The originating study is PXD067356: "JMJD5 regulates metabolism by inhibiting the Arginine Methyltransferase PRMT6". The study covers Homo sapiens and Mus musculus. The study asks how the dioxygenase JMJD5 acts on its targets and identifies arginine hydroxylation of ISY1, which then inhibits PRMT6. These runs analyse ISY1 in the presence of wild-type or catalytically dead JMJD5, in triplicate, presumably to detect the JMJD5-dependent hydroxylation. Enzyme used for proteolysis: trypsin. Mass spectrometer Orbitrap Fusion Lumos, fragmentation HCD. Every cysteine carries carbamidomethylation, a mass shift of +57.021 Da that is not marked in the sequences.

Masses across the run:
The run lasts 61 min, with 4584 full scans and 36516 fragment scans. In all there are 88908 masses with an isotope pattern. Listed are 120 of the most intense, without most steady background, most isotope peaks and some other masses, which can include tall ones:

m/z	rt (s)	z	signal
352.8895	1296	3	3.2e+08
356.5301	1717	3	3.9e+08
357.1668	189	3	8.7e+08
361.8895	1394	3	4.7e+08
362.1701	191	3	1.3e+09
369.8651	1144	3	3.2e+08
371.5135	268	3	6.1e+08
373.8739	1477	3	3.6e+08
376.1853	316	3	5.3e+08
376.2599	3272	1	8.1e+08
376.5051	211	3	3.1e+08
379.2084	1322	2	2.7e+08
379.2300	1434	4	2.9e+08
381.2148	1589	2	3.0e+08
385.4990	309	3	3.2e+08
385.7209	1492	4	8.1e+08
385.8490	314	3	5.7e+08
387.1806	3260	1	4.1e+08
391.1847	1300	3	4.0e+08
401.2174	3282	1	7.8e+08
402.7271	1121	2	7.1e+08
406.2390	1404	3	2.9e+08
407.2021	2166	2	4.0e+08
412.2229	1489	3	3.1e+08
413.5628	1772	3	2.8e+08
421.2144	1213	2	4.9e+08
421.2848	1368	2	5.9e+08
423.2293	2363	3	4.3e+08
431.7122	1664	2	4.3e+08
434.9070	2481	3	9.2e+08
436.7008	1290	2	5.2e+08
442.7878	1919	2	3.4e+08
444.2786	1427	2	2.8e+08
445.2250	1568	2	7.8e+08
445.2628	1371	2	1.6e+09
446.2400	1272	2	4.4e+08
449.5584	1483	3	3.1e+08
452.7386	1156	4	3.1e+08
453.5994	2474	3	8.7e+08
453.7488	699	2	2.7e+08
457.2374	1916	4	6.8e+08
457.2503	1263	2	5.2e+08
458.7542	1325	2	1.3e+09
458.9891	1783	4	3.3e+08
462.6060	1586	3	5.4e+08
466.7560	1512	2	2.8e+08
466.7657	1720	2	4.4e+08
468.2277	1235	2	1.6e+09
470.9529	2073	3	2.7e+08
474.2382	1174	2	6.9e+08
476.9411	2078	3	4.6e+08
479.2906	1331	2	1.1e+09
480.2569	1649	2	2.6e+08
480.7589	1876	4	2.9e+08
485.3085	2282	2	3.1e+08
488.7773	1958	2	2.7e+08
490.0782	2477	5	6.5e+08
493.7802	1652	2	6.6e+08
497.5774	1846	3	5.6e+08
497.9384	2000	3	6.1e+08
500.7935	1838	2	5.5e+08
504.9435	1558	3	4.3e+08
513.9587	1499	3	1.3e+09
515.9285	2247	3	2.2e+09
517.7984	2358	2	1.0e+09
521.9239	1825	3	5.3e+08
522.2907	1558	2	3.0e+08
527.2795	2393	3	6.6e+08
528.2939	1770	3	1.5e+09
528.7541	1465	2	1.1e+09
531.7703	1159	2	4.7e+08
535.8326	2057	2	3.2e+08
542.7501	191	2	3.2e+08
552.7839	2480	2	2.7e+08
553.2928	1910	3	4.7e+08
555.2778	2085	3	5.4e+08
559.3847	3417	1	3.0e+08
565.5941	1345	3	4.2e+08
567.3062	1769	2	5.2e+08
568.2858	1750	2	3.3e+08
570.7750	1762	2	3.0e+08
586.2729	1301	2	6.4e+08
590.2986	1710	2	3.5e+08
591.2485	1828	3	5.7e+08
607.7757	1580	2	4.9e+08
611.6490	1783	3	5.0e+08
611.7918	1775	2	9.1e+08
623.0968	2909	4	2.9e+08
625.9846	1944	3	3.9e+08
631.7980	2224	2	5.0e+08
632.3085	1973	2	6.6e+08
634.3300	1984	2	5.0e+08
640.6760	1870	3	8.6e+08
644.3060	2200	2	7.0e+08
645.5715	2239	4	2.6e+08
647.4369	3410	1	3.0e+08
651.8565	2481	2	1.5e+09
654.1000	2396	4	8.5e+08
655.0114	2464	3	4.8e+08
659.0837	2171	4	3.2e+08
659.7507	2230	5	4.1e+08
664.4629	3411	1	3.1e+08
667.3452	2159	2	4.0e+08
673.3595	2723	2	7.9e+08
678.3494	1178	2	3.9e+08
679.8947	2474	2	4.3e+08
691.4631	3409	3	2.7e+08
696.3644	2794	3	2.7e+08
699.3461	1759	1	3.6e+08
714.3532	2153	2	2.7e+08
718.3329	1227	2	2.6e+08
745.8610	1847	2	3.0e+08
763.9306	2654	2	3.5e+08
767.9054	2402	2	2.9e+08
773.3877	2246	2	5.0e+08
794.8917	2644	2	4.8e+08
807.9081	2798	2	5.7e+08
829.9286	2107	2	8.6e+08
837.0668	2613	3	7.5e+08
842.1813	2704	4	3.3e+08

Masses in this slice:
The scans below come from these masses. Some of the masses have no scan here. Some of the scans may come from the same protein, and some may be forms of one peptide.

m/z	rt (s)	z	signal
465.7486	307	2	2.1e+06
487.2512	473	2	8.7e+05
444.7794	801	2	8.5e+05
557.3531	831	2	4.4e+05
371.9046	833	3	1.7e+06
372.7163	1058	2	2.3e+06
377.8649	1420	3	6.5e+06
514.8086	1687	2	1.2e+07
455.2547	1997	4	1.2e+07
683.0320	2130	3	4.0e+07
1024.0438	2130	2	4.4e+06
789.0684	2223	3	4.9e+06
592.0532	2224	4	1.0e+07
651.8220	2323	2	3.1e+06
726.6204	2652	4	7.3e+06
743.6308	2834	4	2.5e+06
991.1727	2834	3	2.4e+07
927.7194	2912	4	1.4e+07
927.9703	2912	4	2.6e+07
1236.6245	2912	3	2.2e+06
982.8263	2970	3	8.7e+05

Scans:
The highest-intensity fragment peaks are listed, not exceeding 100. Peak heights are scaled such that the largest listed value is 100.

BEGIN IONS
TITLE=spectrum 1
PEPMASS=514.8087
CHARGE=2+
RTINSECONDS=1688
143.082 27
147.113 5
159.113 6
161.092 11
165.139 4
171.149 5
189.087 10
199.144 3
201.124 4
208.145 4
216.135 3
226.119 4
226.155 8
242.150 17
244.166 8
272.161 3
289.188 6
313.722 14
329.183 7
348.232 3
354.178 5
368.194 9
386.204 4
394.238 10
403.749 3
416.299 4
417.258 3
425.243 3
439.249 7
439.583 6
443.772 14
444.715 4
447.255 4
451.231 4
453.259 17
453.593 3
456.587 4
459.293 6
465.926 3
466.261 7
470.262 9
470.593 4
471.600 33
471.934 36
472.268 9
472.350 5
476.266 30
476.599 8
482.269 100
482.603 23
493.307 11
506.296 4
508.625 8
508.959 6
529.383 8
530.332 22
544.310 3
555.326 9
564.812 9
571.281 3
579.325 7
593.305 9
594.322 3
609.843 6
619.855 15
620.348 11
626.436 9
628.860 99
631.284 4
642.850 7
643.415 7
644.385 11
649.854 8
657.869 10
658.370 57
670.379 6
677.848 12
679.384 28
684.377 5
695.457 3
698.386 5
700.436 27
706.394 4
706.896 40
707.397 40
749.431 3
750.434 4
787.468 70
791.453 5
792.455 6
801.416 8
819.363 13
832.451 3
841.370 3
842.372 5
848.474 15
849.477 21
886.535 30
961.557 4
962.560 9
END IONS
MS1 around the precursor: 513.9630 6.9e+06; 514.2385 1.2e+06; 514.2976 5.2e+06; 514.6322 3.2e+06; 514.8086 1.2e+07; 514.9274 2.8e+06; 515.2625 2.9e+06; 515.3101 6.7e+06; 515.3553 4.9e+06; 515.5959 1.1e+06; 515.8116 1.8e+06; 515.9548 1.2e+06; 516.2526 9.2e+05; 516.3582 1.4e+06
Interpretation: (carb)-VVSGIASKPK (80%)
Annotated peaks: y8 at 787.47 | y9 at 886.54 | y7 at 700.44 | b1 at 143.08 | y5 at 530.33 | b2 at 242.15 | y9++ at 443.77 | y8++ at 394.24 | b4-H2O at 368.19 | y2-H2O at 226.16 | y2 at 244.17 | b3 at 329.18 | y6 at 643.42 | y4 at 459.29 | y1 at 147.11 | p-NH3++ at 506.30 | b4 at 386.20 | internal IAS at 272.16

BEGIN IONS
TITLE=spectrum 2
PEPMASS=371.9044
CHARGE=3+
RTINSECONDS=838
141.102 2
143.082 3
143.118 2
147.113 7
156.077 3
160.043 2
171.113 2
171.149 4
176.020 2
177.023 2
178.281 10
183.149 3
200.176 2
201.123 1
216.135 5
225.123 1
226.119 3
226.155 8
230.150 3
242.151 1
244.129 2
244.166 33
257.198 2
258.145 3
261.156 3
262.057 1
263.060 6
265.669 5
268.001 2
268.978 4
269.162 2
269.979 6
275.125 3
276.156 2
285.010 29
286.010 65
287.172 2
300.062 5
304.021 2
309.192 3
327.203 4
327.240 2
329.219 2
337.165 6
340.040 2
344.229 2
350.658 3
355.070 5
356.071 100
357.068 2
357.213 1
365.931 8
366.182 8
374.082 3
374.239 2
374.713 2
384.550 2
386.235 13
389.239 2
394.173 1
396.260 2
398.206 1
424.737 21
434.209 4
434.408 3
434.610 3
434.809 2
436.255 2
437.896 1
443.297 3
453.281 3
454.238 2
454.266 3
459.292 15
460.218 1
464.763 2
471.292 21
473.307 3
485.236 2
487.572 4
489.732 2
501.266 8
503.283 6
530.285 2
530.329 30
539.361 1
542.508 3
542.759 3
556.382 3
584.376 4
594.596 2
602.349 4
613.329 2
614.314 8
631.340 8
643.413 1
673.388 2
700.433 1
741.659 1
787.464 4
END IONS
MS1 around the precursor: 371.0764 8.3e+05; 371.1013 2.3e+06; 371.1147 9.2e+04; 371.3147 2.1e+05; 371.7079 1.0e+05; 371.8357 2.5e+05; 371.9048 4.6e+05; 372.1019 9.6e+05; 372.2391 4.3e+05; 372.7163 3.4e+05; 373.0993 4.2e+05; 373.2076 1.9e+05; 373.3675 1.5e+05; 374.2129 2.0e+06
Interpretation: KVVSGIASKPK (99%)
Annotated peaks: y2 at 244.17 | y5 at 530.33 | b5 at 471.29 | y4 at 459.29 | y2-H2O at 226.16 | y1 at 147.11 | y5++ at 265.67 | b6 at 584.38 | y8 at 787.46 | a5 at 443.30 | b5-H2O at 453.28 | internal SGI at 258.15 | internal VSG-H2O at 226.12 | a6 at 556.38 | b5-NH3 at 454.27 | y4++ at 230.15 | b4-H2O at 396.26 | internal ASK-H2O at 269.16 | internal VSG at 244.13 | a2 at 200.18 | b3 at 327.24 | internal ASK at 287.17 | internal GIA at 242.15 | y7 at 700.43 | internal VSGI at 357.21 | y6 at 643.41

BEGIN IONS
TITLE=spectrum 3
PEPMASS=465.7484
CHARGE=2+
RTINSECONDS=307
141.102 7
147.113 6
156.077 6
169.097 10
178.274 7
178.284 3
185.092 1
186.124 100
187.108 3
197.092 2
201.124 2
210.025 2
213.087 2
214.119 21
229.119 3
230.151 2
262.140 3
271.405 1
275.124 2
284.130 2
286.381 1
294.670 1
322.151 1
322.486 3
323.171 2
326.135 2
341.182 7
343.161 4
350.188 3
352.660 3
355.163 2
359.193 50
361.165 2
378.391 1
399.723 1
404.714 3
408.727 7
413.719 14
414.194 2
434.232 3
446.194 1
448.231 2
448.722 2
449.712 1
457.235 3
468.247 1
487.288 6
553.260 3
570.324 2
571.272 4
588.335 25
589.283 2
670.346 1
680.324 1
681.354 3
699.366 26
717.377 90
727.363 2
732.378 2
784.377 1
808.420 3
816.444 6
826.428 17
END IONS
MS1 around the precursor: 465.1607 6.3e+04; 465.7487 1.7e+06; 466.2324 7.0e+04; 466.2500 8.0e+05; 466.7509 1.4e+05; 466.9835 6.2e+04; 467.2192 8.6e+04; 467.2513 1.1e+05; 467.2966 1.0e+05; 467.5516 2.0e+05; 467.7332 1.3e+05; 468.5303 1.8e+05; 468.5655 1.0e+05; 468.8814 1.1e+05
Interpretation: NVETKPDK (99%)
Annotated peaks: a2 at 186.12 | y6 at 717.38 | y3 at 359.19 | y6-H2O at 699.37 | y5 at 588.34 | b2 at 214.12 | y7++ at 408.73 | y3-H2O at 341.18 | y1 at 147.11 | y4 at 487.29 | y7 at 816.44 | b3 at 343.16 | y6-H2O++ at 350.19 | internal VE at 229.12 | p-NH3++ at 457.24 | y2 at 262.14 | internal TK at 230.15 | b2-NH3 at 197.09 | internal PD at 213.09 | internal VE-CO at 201.12 | y5-H2O at 570.32 | b3-NH3 at 326.14 | y7-H2O++ at 399.72 | y5++ at 294.67 | b7 at 784.38 | internal PD-CO at 185.09

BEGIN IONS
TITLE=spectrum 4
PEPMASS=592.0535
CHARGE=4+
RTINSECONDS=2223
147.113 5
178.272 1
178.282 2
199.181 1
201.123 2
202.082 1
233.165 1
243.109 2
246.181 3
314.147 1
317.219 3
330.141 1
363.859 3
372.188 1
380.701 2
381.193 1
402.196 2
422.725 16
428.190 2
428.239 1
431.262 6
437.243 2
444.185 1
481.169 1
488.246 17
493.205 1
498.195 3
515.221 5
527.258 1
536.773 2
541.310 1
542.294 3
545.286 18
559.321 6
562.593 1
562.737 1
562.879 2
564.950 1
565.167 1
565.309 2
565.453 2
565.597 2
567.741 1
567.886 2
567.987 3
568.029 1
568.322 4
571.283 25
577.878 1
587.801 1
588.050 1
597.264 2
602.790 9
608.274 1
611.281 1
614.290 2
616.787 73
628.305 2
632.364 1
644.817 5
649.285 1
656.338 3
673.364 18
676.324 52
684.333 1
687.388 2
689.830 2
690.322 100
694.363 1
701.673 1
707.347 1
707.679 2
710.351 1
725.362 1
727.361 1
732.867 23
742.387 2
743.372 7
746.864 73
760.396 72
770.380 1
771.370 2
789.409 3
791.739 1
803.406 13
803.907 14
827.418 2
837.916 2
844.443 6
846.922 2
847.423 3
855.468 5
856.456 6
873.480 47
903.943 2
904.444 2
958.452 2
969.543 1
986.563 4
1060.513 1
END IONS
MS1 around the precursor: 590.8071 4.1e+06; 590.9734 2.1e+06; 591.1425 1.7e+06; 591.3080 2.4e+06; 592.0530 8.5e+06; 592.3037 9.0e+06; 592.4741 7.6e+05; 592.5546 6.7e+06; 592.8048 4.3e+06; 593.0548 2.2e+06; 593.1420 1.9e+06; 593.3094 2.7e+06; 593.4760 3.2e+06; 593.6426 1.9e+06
Interpretation: VGRYRPDMPCFLLSNQNAVK (99%)
Annotated peaks: b11++ at 690.32 | b12++ at 746.86 | b10++ at 616.79 | y7 at 760.40 | y8 at 873.48 | y6 at 673.36 | b8++ at 488.25 | b7++ at 422.73 | b13++ 13C at 803.91 | b13++ at 803.41 | y7-NH3 at 743.37 | b7 at 844.44 | y5 at 559.32 | y8-NH3 at 856.46 | y4 at 431.26 | y1 at 147.11 | y8-H2O at 855.47 | y9 at 986.56 | y3 at 317.22 | b14++ 13C at 847.42 | y2 at 246.18 | y5-NH3 at 542.29 | y6-NH3 at 656.34 | internal NQ at 243.11 | b18+++ 13C at 707.68 | b14-H2O++ at 837.92 | b14++ at 846.92 | b15++ 13C at 904.44 | y8++ at 437.24 | b9++ at 536.77 | y7-H2O at 742.39 | y7++ at 380.70 | b8-NH3 at 958.45 | internal NQNA at 428.19 | internal LS at 201.12 | b15++ at 903.94 | b7-NH3 at 827.42 | internal SN at 202.08 | b18+++ at 707.35 | p-NH3++++ at 587.80 | b10-NH3++ at 608.27 | y9-NH3 at 969.54 | internal QNA at 314.15 | b18++ at 1060.51 | internal SNQ at 330.14 | y7-NH3++ at 372.19 | b14+++ at 564.95 | y8-H2O++ at 428.24 | internal SNQN at 444.19 | b5 at 632.36 | p-NH3++++ 13C at 588.05

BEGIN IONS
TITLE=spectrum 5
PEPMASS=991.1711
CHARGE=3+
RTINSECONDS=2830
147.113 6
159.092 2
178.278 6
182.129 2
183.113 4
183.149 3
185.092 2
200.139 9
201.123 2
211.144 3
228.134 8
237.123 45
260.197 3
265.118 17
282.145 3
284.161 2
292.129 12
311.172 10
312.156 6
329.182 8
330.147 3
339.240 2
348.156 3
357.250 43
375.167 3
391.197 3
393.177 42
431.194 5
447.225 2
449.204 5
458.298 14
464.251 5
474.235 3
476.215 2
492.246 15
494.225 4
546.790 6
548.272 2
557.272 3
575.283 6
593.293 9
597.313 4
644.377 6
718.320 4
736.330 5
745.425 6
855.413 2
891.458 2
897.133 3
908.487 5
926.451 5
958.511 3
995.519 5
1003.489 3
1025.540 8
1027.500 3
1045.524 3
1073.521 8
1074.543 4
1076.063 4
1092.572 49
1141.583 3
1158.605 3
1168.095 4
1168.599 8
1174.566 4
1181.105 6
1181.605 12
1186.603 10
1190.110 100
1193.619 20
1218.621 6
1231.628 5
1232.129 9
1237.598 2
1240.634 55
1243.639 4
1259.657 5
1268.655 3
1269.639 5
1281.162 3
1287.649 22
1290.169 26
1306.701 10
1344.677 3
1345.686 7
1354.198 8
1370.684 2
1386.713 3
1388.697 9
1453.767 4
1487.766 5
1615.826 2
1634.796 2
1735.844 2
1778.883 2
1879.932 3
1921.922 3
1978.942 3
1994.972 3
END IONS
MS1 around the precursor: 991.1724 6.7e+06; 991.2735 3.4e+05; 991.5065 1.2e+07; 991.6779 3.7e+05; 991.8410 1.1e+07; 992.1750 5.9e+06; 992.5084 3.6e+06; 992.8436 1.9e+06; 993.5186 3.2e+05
Interpretation: TYQVTPMTPRSANAFLTPSYTWTPLK (99%)
Annotated peaks: y21++ at 1190.11 | y22++ at 1240.63 | y9 at 1092.57 | a2 at 237.12 | y3 at 357.25 | b3 at 393.18 | y23++ at 1290.17 | y10 at 1193.62 | b2 at 265.12 | b4 at 492.25 | y4 at 458.30 | internal YQ at 292.13 | y21-NH3++ at 1181.61 | internal QVT-H2O at 311.17 | y11 at 1306.70 | internal QV-CO at 200.14 | b5 at 593.29 | y22-NH3++ at 1232.13 | internal QV at 228.13 | y24++ at 1354.20 | y18++ at 1025.54 | internal QVT at 329.18 | y24-NH3++ at 1345.69 | y9++ at 546.79 | y1 at 147.11 | y6 at 745.43 | y5 at 644.38 | y21-H2O++ at 1181.11 | b5-H2O at 575.28 | internal TPMT at 431.19 | internal TPSY at 449.20 | y8 at 995.52 | y22-H2O++ at 1231.63 | internal PSYTWT at 736.33 | y7 at 908.49 | a4 at 464.25 | y19++ at 1076.06 | internal VT-H2O at 183.11 | y12 at 1453.77 | y10++ at 597.31 | internal TPM at 330.15 | internal PL at 211.14 | y23-H2O++ at 1281.16 | y2 at 260.20 | y20++ at 1141.58 | internal PL-CO at 183.15 | internal PSY at 348.16 | b3-H2O at 375.17 | b4-H2O at 474.24 | internal YQV at 391.20 | b17 at 1879.93 | imm. W at 159.09 | y7-NH3 at 891.46 | internal VT at 201.12 | b16 at 1778.88 | internal PS at 185.09 | y3-H2O at 339.24

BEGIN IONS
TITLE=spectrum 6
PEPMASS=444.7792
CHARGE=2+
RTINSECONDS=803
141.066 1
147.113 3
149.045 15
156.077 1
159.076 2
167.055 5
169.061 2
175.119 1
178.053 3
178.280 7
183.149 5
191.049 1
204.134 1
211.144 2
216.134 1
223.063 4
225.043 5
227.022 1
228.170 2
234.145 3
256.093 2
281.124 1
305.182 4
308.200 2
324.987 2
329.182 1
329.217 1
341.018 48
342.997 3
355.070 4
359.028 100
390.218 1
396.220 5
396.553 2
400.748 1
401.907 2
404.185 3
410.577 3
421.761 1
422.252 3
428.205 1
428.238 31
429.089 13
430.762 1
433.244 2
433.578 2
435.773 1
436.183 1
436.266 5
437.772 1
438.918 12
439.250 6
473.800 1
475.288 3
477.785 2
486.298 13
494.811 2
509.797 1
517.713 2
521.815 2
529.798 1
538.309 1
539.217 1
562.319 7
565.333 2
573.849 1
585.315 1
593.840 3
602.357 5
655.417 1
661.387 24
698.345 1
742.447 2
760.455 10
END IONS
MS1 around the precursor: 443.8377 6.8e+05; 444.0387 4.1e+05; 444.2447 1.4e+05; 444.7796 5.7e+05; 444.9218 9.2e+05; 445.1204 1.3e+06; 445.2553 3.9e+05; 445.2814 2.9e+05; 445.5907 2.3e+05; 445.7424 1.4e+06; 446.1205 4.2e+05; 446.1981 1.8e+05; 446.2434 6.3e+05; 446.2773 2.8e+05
Against scan 2, the neutral mass is about 225.15 Da lighter. The peaks in common include that scan's y1. Shifted by that mass: scan 2's y4 to 234.15 (y2 here), y5 to 305.18 (y3 here), y7 to 475.29 (y5 here), y8 to 562.32 (y6 here).
Interpretation: KVVSGIASK (99%)
Annotated peaks: y7 at 661.39 | y8 at 760.46 | y6 at 562.32 | p-NH3++ at 436.27 | y3 at 305.18 | y2 at 234.15 | y5 at 475.29 | y1 at 147.11 | b2 at 228.17 | b8 at 742.45 | b2-NH3 at 211.14 | y2-H2O at 216.13 | b7 at 655.42 | p-H2O++ at 435.77

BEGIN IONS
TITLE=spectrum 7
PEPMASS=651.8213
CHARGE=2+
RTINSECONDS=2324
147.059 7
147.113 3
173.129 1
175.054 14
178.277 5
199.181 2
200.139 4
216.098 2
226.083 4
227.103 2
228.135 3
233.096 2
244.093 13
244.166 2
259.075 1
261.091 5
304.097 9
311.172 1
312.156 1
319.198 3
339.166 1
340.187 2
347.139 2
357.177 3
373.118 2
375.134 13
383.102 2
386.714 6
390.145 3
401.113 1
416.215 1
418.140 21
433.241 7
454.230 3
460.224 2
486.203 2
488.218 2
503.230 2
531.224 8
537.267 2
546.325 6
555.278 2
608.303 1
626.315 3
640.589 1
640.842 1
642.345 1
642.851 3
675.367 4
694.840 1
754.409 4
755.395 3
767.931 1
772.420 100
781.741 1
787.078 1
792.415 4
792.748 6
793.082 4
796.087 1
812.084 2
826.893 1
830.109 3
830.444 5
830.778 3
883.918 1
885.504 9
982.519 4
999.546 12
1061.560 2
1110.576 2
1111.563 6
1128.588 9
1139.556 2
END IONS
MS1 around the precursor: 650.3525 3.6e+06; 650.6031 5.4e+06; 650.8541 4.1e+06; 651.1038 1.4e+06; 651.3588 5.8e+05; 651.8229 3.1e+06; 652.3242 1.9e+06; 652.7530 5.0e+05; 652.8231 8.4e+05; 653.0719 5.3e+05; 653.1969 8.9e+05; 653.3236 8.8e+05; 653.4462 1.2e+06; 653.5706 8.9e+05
Interpretation: (carb)-MENLPEINTAK (90%)
Annotated peaks: y7 at 772.42 | b3 at 418.14 | b1 at 175.05 | internal EN at 244.09 | y9 at 999.55 | y8 at 885.50 | y10 at 1128.59 | b2 at 304.10 | b4 at 531.22 | a1 at 147.06 | y4 at 433.24 | y7++ at 386.71 | y5 at 546.33 | y10-NH3 at 1111.56 | y9-NH3 at 982.52 | internal EN-H2O at 226.08 | y6 at 675.37 | y7-H2O at 754.41 | y2-H2O at 200.14 | a3 at 390.15 | internal ENL at 357.18 | internal PEINTA at 626.32 | y7-NH3 at 755.40 | y1 at 147.11 | y3 at 319.20 | internal ENLP at 454.23 | internal NL at 228.14 | internal PE at 227.10 | internal LPE at 340.19 | internal PEINT at 555.28 | internal NT at 216.10 | y10-H2O at 1110.58 | a4 at 503.23 | internal ENL-H2O at 339.17 | b3-NH3 at 401.11 | y4-NH3 at 416.22

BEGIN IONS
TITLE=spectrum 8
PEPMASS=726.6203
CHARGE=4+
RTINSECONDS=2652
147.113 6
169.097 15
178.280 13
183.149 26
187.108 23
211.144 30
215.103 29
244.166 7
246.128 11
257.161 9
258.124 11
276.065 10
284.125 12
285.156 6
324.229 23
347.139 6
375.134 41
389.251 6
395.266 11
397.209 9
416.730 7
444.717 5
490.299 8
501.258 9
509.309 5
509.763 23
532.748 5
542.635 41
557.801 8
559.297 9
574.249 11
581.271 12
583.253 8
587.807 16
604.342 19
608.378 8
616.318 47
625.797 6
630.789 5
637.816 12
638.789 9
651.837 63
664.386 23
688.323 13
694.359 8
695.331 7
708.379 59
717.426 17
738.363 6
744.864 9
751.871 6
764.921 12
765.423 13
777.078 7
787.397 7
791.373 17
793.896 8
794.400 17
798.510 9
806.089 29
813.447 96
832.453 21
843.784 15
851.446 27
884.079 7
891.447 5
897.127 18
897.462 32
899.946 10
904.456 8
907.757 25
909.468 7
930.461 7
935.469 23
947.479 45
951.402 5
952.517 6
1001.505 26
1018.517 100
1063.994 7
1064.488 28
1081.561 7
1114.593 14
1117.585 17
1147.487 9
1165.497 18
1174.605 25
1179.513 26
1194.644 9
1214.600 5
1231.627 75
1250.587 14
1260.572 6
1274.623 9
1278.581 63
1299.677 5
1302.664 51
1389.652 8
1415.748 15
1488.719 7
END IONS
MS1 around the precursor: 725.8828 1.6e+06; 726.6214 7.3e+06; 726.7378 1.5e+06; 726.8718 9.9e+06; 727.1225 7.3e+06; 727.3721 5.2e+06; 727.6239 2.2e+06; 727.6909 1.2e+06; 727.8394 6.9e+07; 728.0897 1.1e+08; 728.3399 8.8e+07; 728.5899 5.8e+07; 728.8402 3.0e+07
Interpretation: VDCLSSERMSLPLLAGGVADDINTNKK (99%)
Annotated peaks: y9 at 1018.52 | y16++ at 813.45 | y12 at 1231.63 | b11 at 1278.58 | y13++ at 651.84 | y14++ at 708.38 | y13 at 1302.66 | y12++ at 616.32 | y8 at 947.48 | y16+++ at 542.64 | b3 at 375.13 | y25+++ 13C at 897.46 | internal LP at 211.14 | b2 at 215.10 | y23+++ at 806.09 | internal LP-CO at 183.15 | y11 at 1174.61 | y26+++ at 935.47 | y9++ at 509.76 | a2 at 187.11 | internal LPL at 324.23 | y7 at 832.45 | y5 at 604.34 | b10 at 1165.50 | y25+++ at 897.13 | y10 at 1117.59 | y6 at 717.43 | y11++ at 587.81 | y14 at 1415.75 | y24+++ at 843.78 | a11 at 1250.59 | y15++ 13C at 765.42 | b12++ at 688.32 | y15++ at 764.92 | internal PLLA at 395.27 | b10-H2O++ at 574.25 | internal DC at 276.07 | y10++ at 559.30 | b10-H2O at 1147.49 | b13++ at 744.86 | y4 at 490.30 | b10++ at 583.25 | y7++ at 416.73 | y22+++ at 777.08 | y8-NH3 at 930.46 | b13 at 1488.72 | y1 at 147.11 | b11-H2O at 1260.57 | a3 at 347.14 | internal AGGV at 285.16 | y3 at 389.25 | internal PLLAGG at 509.31 | b11-H2O++ at 630.79 | y12-NH3 at 1214.60

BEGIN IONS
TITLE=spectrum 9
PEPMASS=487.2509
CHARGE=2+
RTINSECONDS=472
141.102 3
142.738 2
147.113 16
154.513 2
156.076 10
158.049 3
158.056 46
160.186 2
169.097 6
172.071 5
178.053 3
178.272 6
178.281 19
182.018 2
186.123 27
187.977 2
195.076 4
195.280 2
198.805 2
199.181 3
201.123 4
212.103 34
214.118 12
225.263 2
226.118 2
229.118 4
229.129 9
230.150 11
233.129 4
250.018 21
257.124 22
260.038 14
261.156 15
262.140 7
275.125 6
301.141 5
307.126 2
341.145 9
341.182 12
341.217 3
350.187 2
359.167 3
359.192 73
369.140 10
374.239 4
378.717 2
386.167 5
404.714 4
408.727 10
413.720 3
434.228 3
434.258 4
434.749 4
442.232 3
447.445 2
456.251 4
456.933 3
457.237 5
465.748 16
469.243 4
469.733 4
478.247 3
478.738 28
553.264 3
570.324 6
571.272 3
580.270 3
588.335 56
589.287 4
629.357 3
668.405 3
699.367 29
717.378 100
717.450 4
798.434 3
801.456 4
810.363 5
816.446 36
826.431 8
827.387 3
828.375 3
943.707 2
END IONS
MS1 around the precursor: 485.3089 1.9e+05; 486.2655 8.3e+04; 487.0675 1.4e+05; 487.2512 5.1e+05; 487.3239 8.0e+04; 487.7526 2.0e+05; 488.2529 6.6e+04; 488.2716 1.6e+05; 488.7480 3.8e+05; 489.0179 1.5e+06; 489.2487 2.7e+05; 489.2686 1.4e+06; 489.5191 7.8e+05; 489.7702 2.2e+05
Relative to scan 3, this peptide measures about 43.00 Da heavier. Shared peaks include scan 3's y1, y2, y3, y5, y6, y7 and y7++. Shifted by that mass: that scan's b2 to 257.12, b3 to 386.17, b7 to 827.39.
Interpretation: (carb)-NVETKPDK (90%)
Annotated peaks: y6 at 717.38 | y3 at 359.19 | y5 at 588.34 | b1 at 158.06 | y7 at 816.45 | y6-H2O at 699.37 | p-NH3++ at 478.74 | b2 at 257.12 | y1 at 147.11 | y3-H2O at 341.18 | internal TK at 230.15 | b3-NH3 at 369.14 | y7++ at 408.73 | a2 at 229.13 | y2 at 262.14 | y5-H2O at 570.32 | b3 at 386.17 | b7-NH3 at 810.36 | internal VE at 229.12 | internal VE-CO at 201.12 | p-H2O++ at 478.25 | b7 at 827.39 | y7-H2O at 798.43 | internal TKPD at 442.23 | y6-H2O++ at 350.19

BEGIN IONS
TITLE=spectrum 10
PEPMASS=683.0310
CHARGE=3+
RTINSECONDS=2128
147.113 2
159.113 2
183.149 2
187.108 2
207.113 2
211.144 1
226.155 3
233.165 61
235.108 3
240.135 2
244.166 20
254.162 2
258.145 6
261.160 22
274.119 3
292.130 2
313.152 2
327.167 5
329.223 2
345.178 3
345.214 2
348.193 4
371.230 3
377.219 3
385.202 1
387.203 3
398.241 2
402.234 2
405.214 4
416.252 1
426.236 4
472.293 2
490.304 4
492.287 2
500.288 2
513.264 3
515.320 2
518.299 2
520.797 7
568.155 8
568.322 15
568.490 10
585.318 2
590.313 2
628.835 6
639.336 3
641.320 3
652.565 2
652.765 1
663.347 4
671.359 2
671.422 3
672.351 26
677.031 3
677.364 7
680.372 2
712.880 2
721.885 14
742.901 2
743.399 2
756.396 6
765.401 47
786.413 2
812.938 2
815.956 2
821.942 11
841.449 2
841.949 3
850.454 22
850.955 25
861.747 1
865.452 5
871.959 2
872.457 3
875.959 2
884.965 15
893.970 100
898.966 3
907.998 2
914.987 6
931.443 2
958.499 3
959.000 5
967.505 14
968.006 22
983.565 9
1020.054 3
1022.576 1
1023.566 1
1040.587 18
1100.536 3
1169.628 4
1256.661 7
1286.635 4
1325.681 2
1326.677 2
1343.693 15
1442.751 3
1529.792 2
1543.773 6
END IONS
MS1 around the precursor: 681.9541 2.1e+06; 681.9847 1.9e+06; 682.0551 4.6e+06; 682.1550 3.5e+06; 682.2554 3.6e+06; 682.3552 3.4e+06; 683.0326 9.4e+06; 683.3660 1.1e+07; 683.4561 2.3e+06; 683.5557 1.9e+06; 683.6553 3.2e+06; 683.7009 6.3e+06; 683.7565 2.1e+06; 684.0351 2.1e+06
Interpretation: LFSGLSVSSEGPSQRLGTPK (99%)
Annotated peaks: y18++ at 893.97 | a2 at 233.17 | y15++ at 765.40 | y13++ at 672.35 | y17++ 13C at 850.96 | y19++ 13C at 968.01 | y17++ at 850.45 | b2 at 261.16 | y2 at 244.17 | y10 at 1040.59 | y13 at 1343.69 | y18-H2O++ at 884.97 | y19++ at 967.51 | y14++ at 721.89 | y16++ at 821.94 | y9 at 983.57 | y12 at 1256.66 | y10++ at 520.80 | p-NH3+++ at 677.36 | y15-H2O++ at 756.40 | y12++ at 628.84 | internal SGL at 258.15 | y19-NH3++ at 959.00 | y11 at 1169.63 | y13-H2O++ at 663.35 | a5 at 490.30 | b3 at 348.19 | b4 at 405.21 | p-H2O+++ at 677.03 | y2-H2O at 226.16 | a4 at 377.22 | y19-H2O++ at 958.50 | b4-H2O at 387.20 | y17-H2O++ 13C at 841.95 | internal SGLS at 345.18 | internal FSG-H2O at 274.12 | y14 at 1442.75 | internal FS at 235.11 | y6 at 671.42 | internal SV-CO at 159.11 | internal SGL-H2O at 240.14 | b5 at 518.30 | y14-H2O++ at 712.88 | y17-H2O++ at 841.45 | internal FSG at 292.13 | y4 at 402.23 | y11++ at 585.32 | y15 at 1529.79 | internal PSQ at 313.15 | y13-NH3 at 1326.68 | y13-H2O at 1325.68 | internal FS-CO at 207.11 | internal SV at 187.11 | y3 at 345.21 | b5-H2O at 500.29 | y9++ at 492.29 | y16-H2O++ at 812.94 | y1 at 147.11 | y5 at 515.32 | y10-NH3 at 1023.57 | y10-H2O at 1022.58

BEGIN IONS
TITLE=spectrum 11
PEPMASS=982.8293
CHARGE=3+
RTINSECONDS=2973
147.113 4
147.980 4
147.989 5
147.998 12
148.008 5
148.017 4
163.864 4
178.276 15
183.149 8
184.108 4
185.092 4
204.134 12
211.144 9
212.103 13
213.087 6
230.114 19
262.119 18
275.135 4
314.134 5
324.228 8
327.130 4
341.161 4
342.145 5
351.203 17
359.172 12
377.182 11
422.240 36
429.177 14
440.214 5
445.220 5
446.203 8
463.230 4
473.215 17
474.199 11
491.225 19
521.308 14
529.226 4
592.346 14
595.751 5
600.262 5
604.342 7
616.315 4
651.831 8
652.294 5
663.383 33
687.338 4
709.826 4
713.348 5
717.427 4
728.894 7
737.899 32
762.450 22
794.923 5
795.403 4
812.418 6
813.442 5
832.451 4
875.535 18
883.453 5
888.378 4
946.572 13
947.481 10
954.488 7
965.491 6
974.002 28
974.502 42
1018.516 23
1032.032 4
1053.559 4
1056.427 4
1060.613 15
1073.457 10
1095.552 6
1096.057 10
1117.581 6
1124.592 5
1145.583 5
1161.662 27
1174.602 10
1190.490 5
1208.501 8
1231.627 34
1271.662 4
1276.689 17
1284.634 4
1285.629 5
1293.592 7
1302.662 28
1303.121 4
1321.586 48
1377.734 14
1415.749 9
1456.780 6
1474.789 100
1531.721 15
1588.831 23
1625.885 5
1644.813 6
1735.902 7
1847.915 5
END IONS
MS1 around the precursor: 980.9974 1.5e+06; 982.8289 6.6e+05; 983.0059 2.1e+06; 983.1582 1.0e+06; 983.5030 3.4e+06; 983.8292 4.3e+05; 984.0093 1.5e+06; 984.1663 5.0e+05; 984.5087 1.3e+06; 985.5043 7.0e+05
Compared with scan 8, the neutral mass is about 43.01 Da heavier. Recurring here: that scan's y10, y11, y12, y12++, y13, y13++, y14 and y16++. Shifted by that mass, divided by the ion's charge: that scan's b10 to 1208.50, b11 to 1321.59, b12++ to 709.83, b13 to 1531.72.
Interpretation: (carb)-VDCLSSERMSLPLLAGGVADDINTNKK (50%)
Annotated peaks: b11 at 1321.59 | y12 at 1231.63 | y13 at 1302.66 | y9 at 1018.52 | a2 at 230.11 | b13 at 1531.72 | y11 at 1174.60 | y8 at 947.48 | y14 at 1415.75 | internal LPL at 324.23 | y13++ at 651.83 | b10 at 1208.50 | a11 at 1293.59 | y5 at 604.34 | y10 at 1117.58 | b14 at 1644.81 | b10-H2O at 1190.49 | y13-NH3 at 1285.63 | y16++ at 813.44 | b11-H2O++ at 652.29 | y16 at 1625.89 | b10-H2O++ at 595.75 | y6 at 717.43 | y12++ at 616.32 | y1 at 147.11 | b12++ at 709.83 | y7 at 832.45

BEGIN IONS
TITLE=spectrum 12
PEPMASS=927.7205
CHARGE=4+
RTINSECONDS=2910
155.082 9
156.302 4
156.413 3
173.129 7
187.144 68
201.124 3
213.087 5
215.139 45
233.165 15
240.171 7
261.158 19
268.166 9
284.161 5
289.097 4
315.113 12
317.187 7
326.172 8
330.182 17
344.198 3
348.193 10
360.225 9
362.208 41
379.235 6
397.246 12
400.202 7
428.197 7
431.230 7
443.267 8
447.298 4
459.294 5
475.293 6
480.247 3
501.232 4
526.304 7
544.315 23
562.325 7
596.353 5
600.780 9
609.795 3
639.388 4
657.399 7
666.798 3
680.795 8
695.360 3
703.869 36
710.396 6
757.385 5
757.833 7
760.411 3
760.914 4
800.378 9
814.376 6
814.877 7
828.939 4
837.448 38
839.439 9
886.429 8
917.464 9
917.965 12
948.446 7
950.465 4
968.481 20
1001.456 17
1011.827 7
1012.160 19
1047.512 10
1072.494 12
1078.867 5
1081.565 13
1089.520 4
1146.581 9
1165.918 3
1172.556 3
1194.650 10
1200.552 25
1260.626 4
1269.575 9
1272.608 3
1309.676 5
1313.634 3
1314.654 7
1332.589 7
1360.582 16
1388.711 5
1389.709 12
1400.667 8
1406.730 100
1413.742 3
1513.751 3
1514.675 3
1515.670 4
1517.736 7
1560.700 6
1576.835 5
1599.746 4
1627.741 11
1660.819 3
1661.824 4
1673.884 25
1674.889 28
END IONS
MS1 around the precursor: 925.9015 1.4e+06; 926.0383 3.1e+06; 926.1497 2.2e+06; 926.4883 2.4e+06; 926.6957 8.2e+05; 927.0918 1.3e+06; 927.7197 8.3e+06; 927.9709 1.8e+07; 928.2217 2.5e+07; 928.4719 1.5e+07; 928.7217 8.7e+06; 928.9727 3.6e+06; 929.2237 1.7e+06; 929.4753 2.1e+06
Interpretation: TLFLSIPESRSSIEDAQCPGLPDLIEENHVVNK (99%)
Annotated peaks: y12 at 1406.73 | a2 at 187.14 | b2 at 215.14 | b3 at 362.21 | y15++ at 837.45 | y12++ at 703.87 | y15 13C at 1674.89 | y15 at 1673.88 | b5-H2O at 544.32 | y8 at 968.48 | y27+++ 13C at 1012.16 | y2 at 261.16 | internal FLS-H2O at 330.18 | y9 at 1081.57 | y12-NH3 at 1389.71 | y16++ 13C at 917.97 | internal CPG at 315.11 | internal FLS at 348.19 | y10 at 1194.65 | y3 at 360.23 | internal PG at 155.08 | y7 at 839.44 | y16++ at 917.46 | internal PGL at 268.17 | internal LPD at 326.17 | internal CPGL at 428.20 | b6-H2O at 657.40 | internal LS-CO at 173.13 | y27+++ at 1011.83 | b5 at 562.33 | b4 at 475.29 | y6 at 710.40 | y5 at 596.35 | y11 at 1309.68 | y14 at 1576.84 | internal PD at 213.09 | y12-H2O at 1388.71 | y4 at 459.29 | y8-H2O at 950.47 | y15-NH3++ at 828.94 | internal QC at 289.10 | y13++ 13C at 760.91 | a4 at 447.30 | y13++ at 760.41 | y12-NH3++ at 695.36 | internal PGLPD at 480.25 | internal LS at 201.12 | b3-H2O at 344.20

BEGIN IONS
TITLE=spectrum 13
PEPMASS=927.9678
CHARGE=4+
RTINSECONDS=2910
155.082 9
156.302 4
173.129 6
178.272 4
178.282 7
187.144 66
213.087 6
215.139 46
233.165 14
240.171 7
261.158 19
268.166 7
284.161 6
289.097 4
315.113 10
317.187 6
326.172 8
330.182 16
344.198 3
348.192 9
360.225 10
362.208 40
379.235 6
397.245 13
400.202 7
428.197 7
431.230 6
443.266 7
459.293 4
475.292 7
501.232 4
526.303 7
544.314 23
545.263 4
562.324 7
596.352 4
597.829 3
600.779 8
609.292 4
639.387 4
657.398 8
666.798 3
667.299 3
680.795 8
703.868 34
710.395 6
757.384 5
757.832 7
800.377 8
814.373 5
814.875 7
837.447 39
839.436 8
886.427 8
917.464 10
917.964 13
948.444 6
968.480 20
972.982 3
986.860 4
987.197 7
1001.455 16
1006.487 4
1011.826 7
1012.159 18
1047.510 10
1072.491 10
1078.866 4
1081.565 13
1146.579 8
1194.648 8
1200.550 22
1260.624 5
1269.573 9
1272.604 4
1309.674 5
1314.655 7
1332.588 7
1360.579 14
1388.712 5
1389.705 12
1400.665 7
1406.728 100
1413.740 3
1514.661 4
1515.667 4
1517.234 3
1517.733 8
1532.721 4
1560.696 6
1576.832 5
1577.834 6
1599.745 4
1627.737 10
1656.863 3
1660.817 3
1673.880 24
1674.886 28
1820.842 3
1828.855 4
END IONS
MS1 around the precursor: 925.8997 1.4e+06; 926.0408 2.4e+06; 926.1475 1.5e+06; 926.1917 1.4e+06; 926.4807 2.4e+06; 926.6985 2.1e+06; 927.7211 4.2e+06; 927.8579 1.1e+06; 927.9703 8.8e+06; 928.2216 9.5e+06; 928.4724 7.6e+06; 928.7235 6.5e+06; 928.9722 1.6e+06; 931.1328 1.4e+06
Compared with scan 12, the neutral mass is about 0.99 Da heavier. The peaks in common include scan 12's y10, y11, y12, y12++, y14, y15, y15++ and y16++. Moved by the same mass, divided by the ion's charge: that scan's y27+++ to 1012.16.
Interpretation: TLFLSIPESR(cit)SSIEDAQCPGLPDLIEENHVVNK (55%); TLFLSIPESRSSIEDAQCPGLPDLIEENHVVNK at M+1 (20%); TLFLSIPESRSSIEDAQ(deam)CPGLPDLIEENHVVNK (20%)
Annotated peaks for the leading candidate: y12 at 1406.73 | a2 at 187.14 | b2 at 215.14 | b3 at 362.21 | y15++ at 837.45 | y12++ at 703.87 | y15 13C at 1674.89 | y15 at 1673.88 | b5-H2O at 544.31 | y8 at 968.48 | y2 at 261.16 | y27+++ at 1012.16 | internal FLS-H2O at 330.18 | y16++ 13C at 917.96 | y9 at 1081.57 | y12-NH3 at 1389.71 | y3 at 360.23 | y16++ at 917.46 | internal CPG at 315.11 | internal FLS at 348.19 | internal PG at 155.08 | y10 at 1194.65 | y27++ at 1517.73 | internal LPD at 326.17 | b6-H2O at 657.40 | y7 at 839.44 | internal PGL at 268.17 | b24++ at 1314.66 | internal CPGL at 428.20 | b5 at 562.32 | b4 at 475.29 | y6 at 710.40 | internal PD at 213.09 | y14 13C at 1577.83 | y12-H2O at 1388.71 | y11 at 1309.67 | y14 at 1576.83 | y5 at 596.35 | y4 at 459.29 | y29+++ at 1078.87 | internal QC at 289.10 | y15-NH3 at 1656.86 | y17-NH3++ at 972.98 | y10++ at 597.83 | b3-H2O at 344.20

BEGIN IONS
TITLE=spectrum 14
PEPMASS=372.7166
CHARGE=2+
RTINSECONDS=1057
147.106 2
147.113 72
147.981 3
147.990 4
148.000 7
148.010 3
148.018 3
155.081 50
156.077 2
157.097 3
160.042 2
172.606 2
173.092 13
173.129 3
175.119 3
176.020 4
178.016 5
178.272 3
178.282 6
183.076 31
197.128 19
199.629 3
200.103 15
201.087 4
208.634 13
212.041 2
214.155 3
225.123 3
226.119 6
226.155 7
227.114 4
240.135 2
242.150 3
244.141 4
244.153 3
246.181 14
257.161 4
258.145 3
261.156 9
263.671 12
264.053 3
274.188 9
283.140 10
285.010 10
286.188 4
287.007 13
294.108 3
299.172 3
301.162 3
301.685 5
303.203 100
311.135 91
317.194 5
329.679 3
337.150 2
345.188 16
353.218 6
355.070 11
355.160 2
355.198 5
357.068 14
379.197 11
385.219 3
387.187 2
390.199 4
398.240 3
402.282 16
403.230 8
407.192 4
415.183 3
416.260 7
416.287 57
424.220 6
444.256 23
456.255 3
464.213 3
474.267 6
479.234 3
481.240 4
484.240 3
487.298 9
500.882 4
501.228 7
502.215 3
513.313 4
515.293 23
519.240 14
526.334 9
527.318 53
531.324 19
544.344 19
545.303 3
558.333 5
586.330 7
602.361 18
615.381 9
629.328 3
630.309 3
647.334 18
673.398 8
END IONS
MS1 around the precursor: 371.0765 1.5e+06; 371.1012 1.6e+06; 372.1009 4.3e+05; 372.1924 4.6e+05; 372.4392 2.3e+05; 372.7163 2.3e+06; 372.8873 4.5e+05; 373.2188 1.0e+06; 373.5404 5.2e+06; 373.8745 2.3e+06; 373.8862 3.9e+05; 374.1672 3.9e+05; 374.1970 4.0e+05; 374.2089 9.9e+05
Interpretation: EAQLGVK (99%)
Annotated peaks: y3 at 303.20 | b3-H2O at 311.14 | y1 at 147.11 | y4 at 416.29 | y5-NH3 at 527.32 | b2-H2O at 183.08 | y5 at 544.34 | internal AQ at 200.10 | y2 at 246.18 | a2 at 173.09 | y6 at 615.38 | b4-H2O at 424.22 | b5-H2O at 481.24 | b2 at 201.09 | internal QLGV at 398.24 | internal GV at 157.10 | internal QL at 242.15 | internal QL-CO at 214.16 | internal QLG at 299.17

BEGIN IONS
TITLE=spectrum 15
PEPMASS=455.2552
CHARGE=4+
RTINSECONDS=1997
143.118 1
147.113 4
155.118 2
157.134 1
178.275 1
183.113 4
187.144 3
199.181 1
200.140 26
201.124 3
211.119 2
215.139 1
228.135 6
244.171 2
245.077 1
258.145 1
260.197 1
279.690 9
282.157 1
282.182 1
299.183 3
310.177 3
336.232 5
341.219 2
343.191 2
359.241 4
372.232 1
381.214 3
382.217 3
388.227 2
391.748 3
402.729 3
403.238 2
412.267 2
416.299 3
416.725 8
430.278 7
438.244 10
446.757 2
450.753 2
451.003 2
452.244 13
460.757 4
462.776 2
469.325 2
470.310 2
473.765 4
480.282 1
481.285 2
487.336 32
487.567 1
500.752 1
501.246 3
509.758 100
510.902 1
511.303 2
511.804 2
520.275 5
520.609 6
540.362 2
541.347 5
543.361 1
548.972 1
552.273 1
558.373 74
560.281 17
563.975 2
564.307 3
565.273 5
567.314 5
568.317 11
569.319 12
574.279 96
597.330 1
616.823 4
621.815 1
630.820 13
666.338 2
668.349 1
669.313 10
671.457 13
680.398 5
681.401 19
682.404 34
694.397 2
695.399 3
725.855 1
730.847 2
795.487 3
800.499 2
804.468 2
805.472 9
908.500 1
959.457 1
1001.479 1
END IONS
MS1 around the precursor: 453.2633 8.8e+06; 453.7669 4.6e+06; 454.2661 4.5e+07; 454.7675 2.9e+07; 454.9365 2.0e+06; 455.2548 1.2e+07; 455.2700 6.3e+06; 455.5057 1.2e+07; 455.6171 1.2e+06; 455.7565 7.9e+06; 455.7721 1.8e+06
Interpretation: RSRPTSFADELAARIK (99%)
Annotated peaks: b9++ at 509.76 | b10++ at 574.28 | y5 at 558.37 | y4 at 487.34 | y3-NH3++ at 200.14 | b8++ at 452.24 | y6 at 671.46 | b11++ at 630.82 | y5++ at 279.69 | b7++ at 416.73 | b14+++ 13C at 520.61 | y6++ at 336.23 | y10++ at 567.31 | y5-NH3 at 541.35 | b10-H2O++ at 565.27 | b14+++ at 520.28 | y1 at 147.11 | b9-NH3++ at 501.25 | y3 at 416.30 | internal AAR at 299.18 | y7-H2O++ at 391.75 | y4-NH3 at 470.31 | b6++ at 343.19 | internal LAAR at 412.27 | p-NH3++++ at 451.00 | b12++ at 666.34 | y4-H2O at 469.33 | y4++ at 244.17 | y7 at 800.50 | p-H2O++++ at 450.75 | internal DE at 245.08 | b6-NH3 at 668.35 | b9-H2O++ at 500.75 | y2 at 260.20 | b11-H2O++ at 621.82 | b9-NH3 at 1001.48

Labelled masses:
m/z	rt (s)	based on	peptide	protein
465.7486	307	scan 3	NVETKPDK	DLGAP5
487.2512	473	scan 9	(carb)-NVETKPDK	DLGAP5
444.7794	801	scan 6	KVVSGIASK	DLGAP5
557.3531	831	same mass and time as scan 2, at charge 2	KVVSGIASKPK	DLGAP5
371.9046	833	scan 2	KVVSGIASKPK	DLGAP5
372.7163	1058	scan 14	EAQLGVK	WASHC2A (or a close relative)
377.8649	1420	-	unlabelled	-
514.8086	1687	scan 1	(carb)-VVSGIASKPK (uncertain)	DLGAP5, if the peptide is right
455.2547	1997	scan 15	RSRPTSFADELAARIK	WASHC2A (or a close relative)
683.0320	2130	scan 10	LFSGLSVSSEGPSQRLGTPK	DLGAP5
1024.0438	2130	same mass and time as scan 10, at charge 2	LFSGLSVSSEGPSQRLGTPK	DLGAP5
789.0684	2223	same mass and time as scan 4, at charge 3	VGRYRPDMPCFLLSNQNAVK	DLGAP5
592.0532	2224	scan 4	VGRYRPDMPCFLLSNQNAVK	DLGAP5
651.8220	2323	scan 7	(carb)-MENLPEINTAK	DLGAP5
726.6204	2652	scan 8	VDCLSSERMSLPLLAGGVADDINTNKK	DLGAP5
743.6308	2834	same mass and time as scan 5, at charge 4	TYQVTPMTPRSANAFLTPSYTWTPLK	DLGAP5
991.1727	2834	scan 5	TYQVTPMTPRSANAFLTPSYTWTPLK	DLGAP5
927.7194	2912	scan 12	TLFLSIPESRSSIEDAQCPGLPDLIEENHVVNK	DLGAP5
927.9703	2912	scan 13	TLFLSIPESR(cit)SSIEDAQCPGLPDLIEENHVVNK (modification uncertain)	DLGAP5
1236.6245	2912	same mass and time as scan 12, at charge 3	TLFLSIPESRSSIEDAQCPGLPDLIEENHVVNK	DLGAP5
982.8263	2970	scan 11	(carb)-VDCLSSERMSLPLLAGGVADDINTNKK (uncertain)	DLGAP5, if the peptide is right

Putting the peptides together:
- Scans 2, 3, 4, 5, 6, 7, 8, 9, 10, 12 and 13: 9 peptides of Disks large-associated protein 5 (DLGAP5, Q15398). These scans cover residues 120-139, 251-258, 290-300, 322-347, 553-563, 622-641, 679-711 and 716-742 of its 846 residues. Scans 1 and 11 may belong here too.
- Scans 14 and 15: 2 peptides of WASH complex subunit 2A (WASHC2A, Q641Q2). These scans cover residues 283-298 and 734-740 of its 1341 residues. Each could also come from a close relative.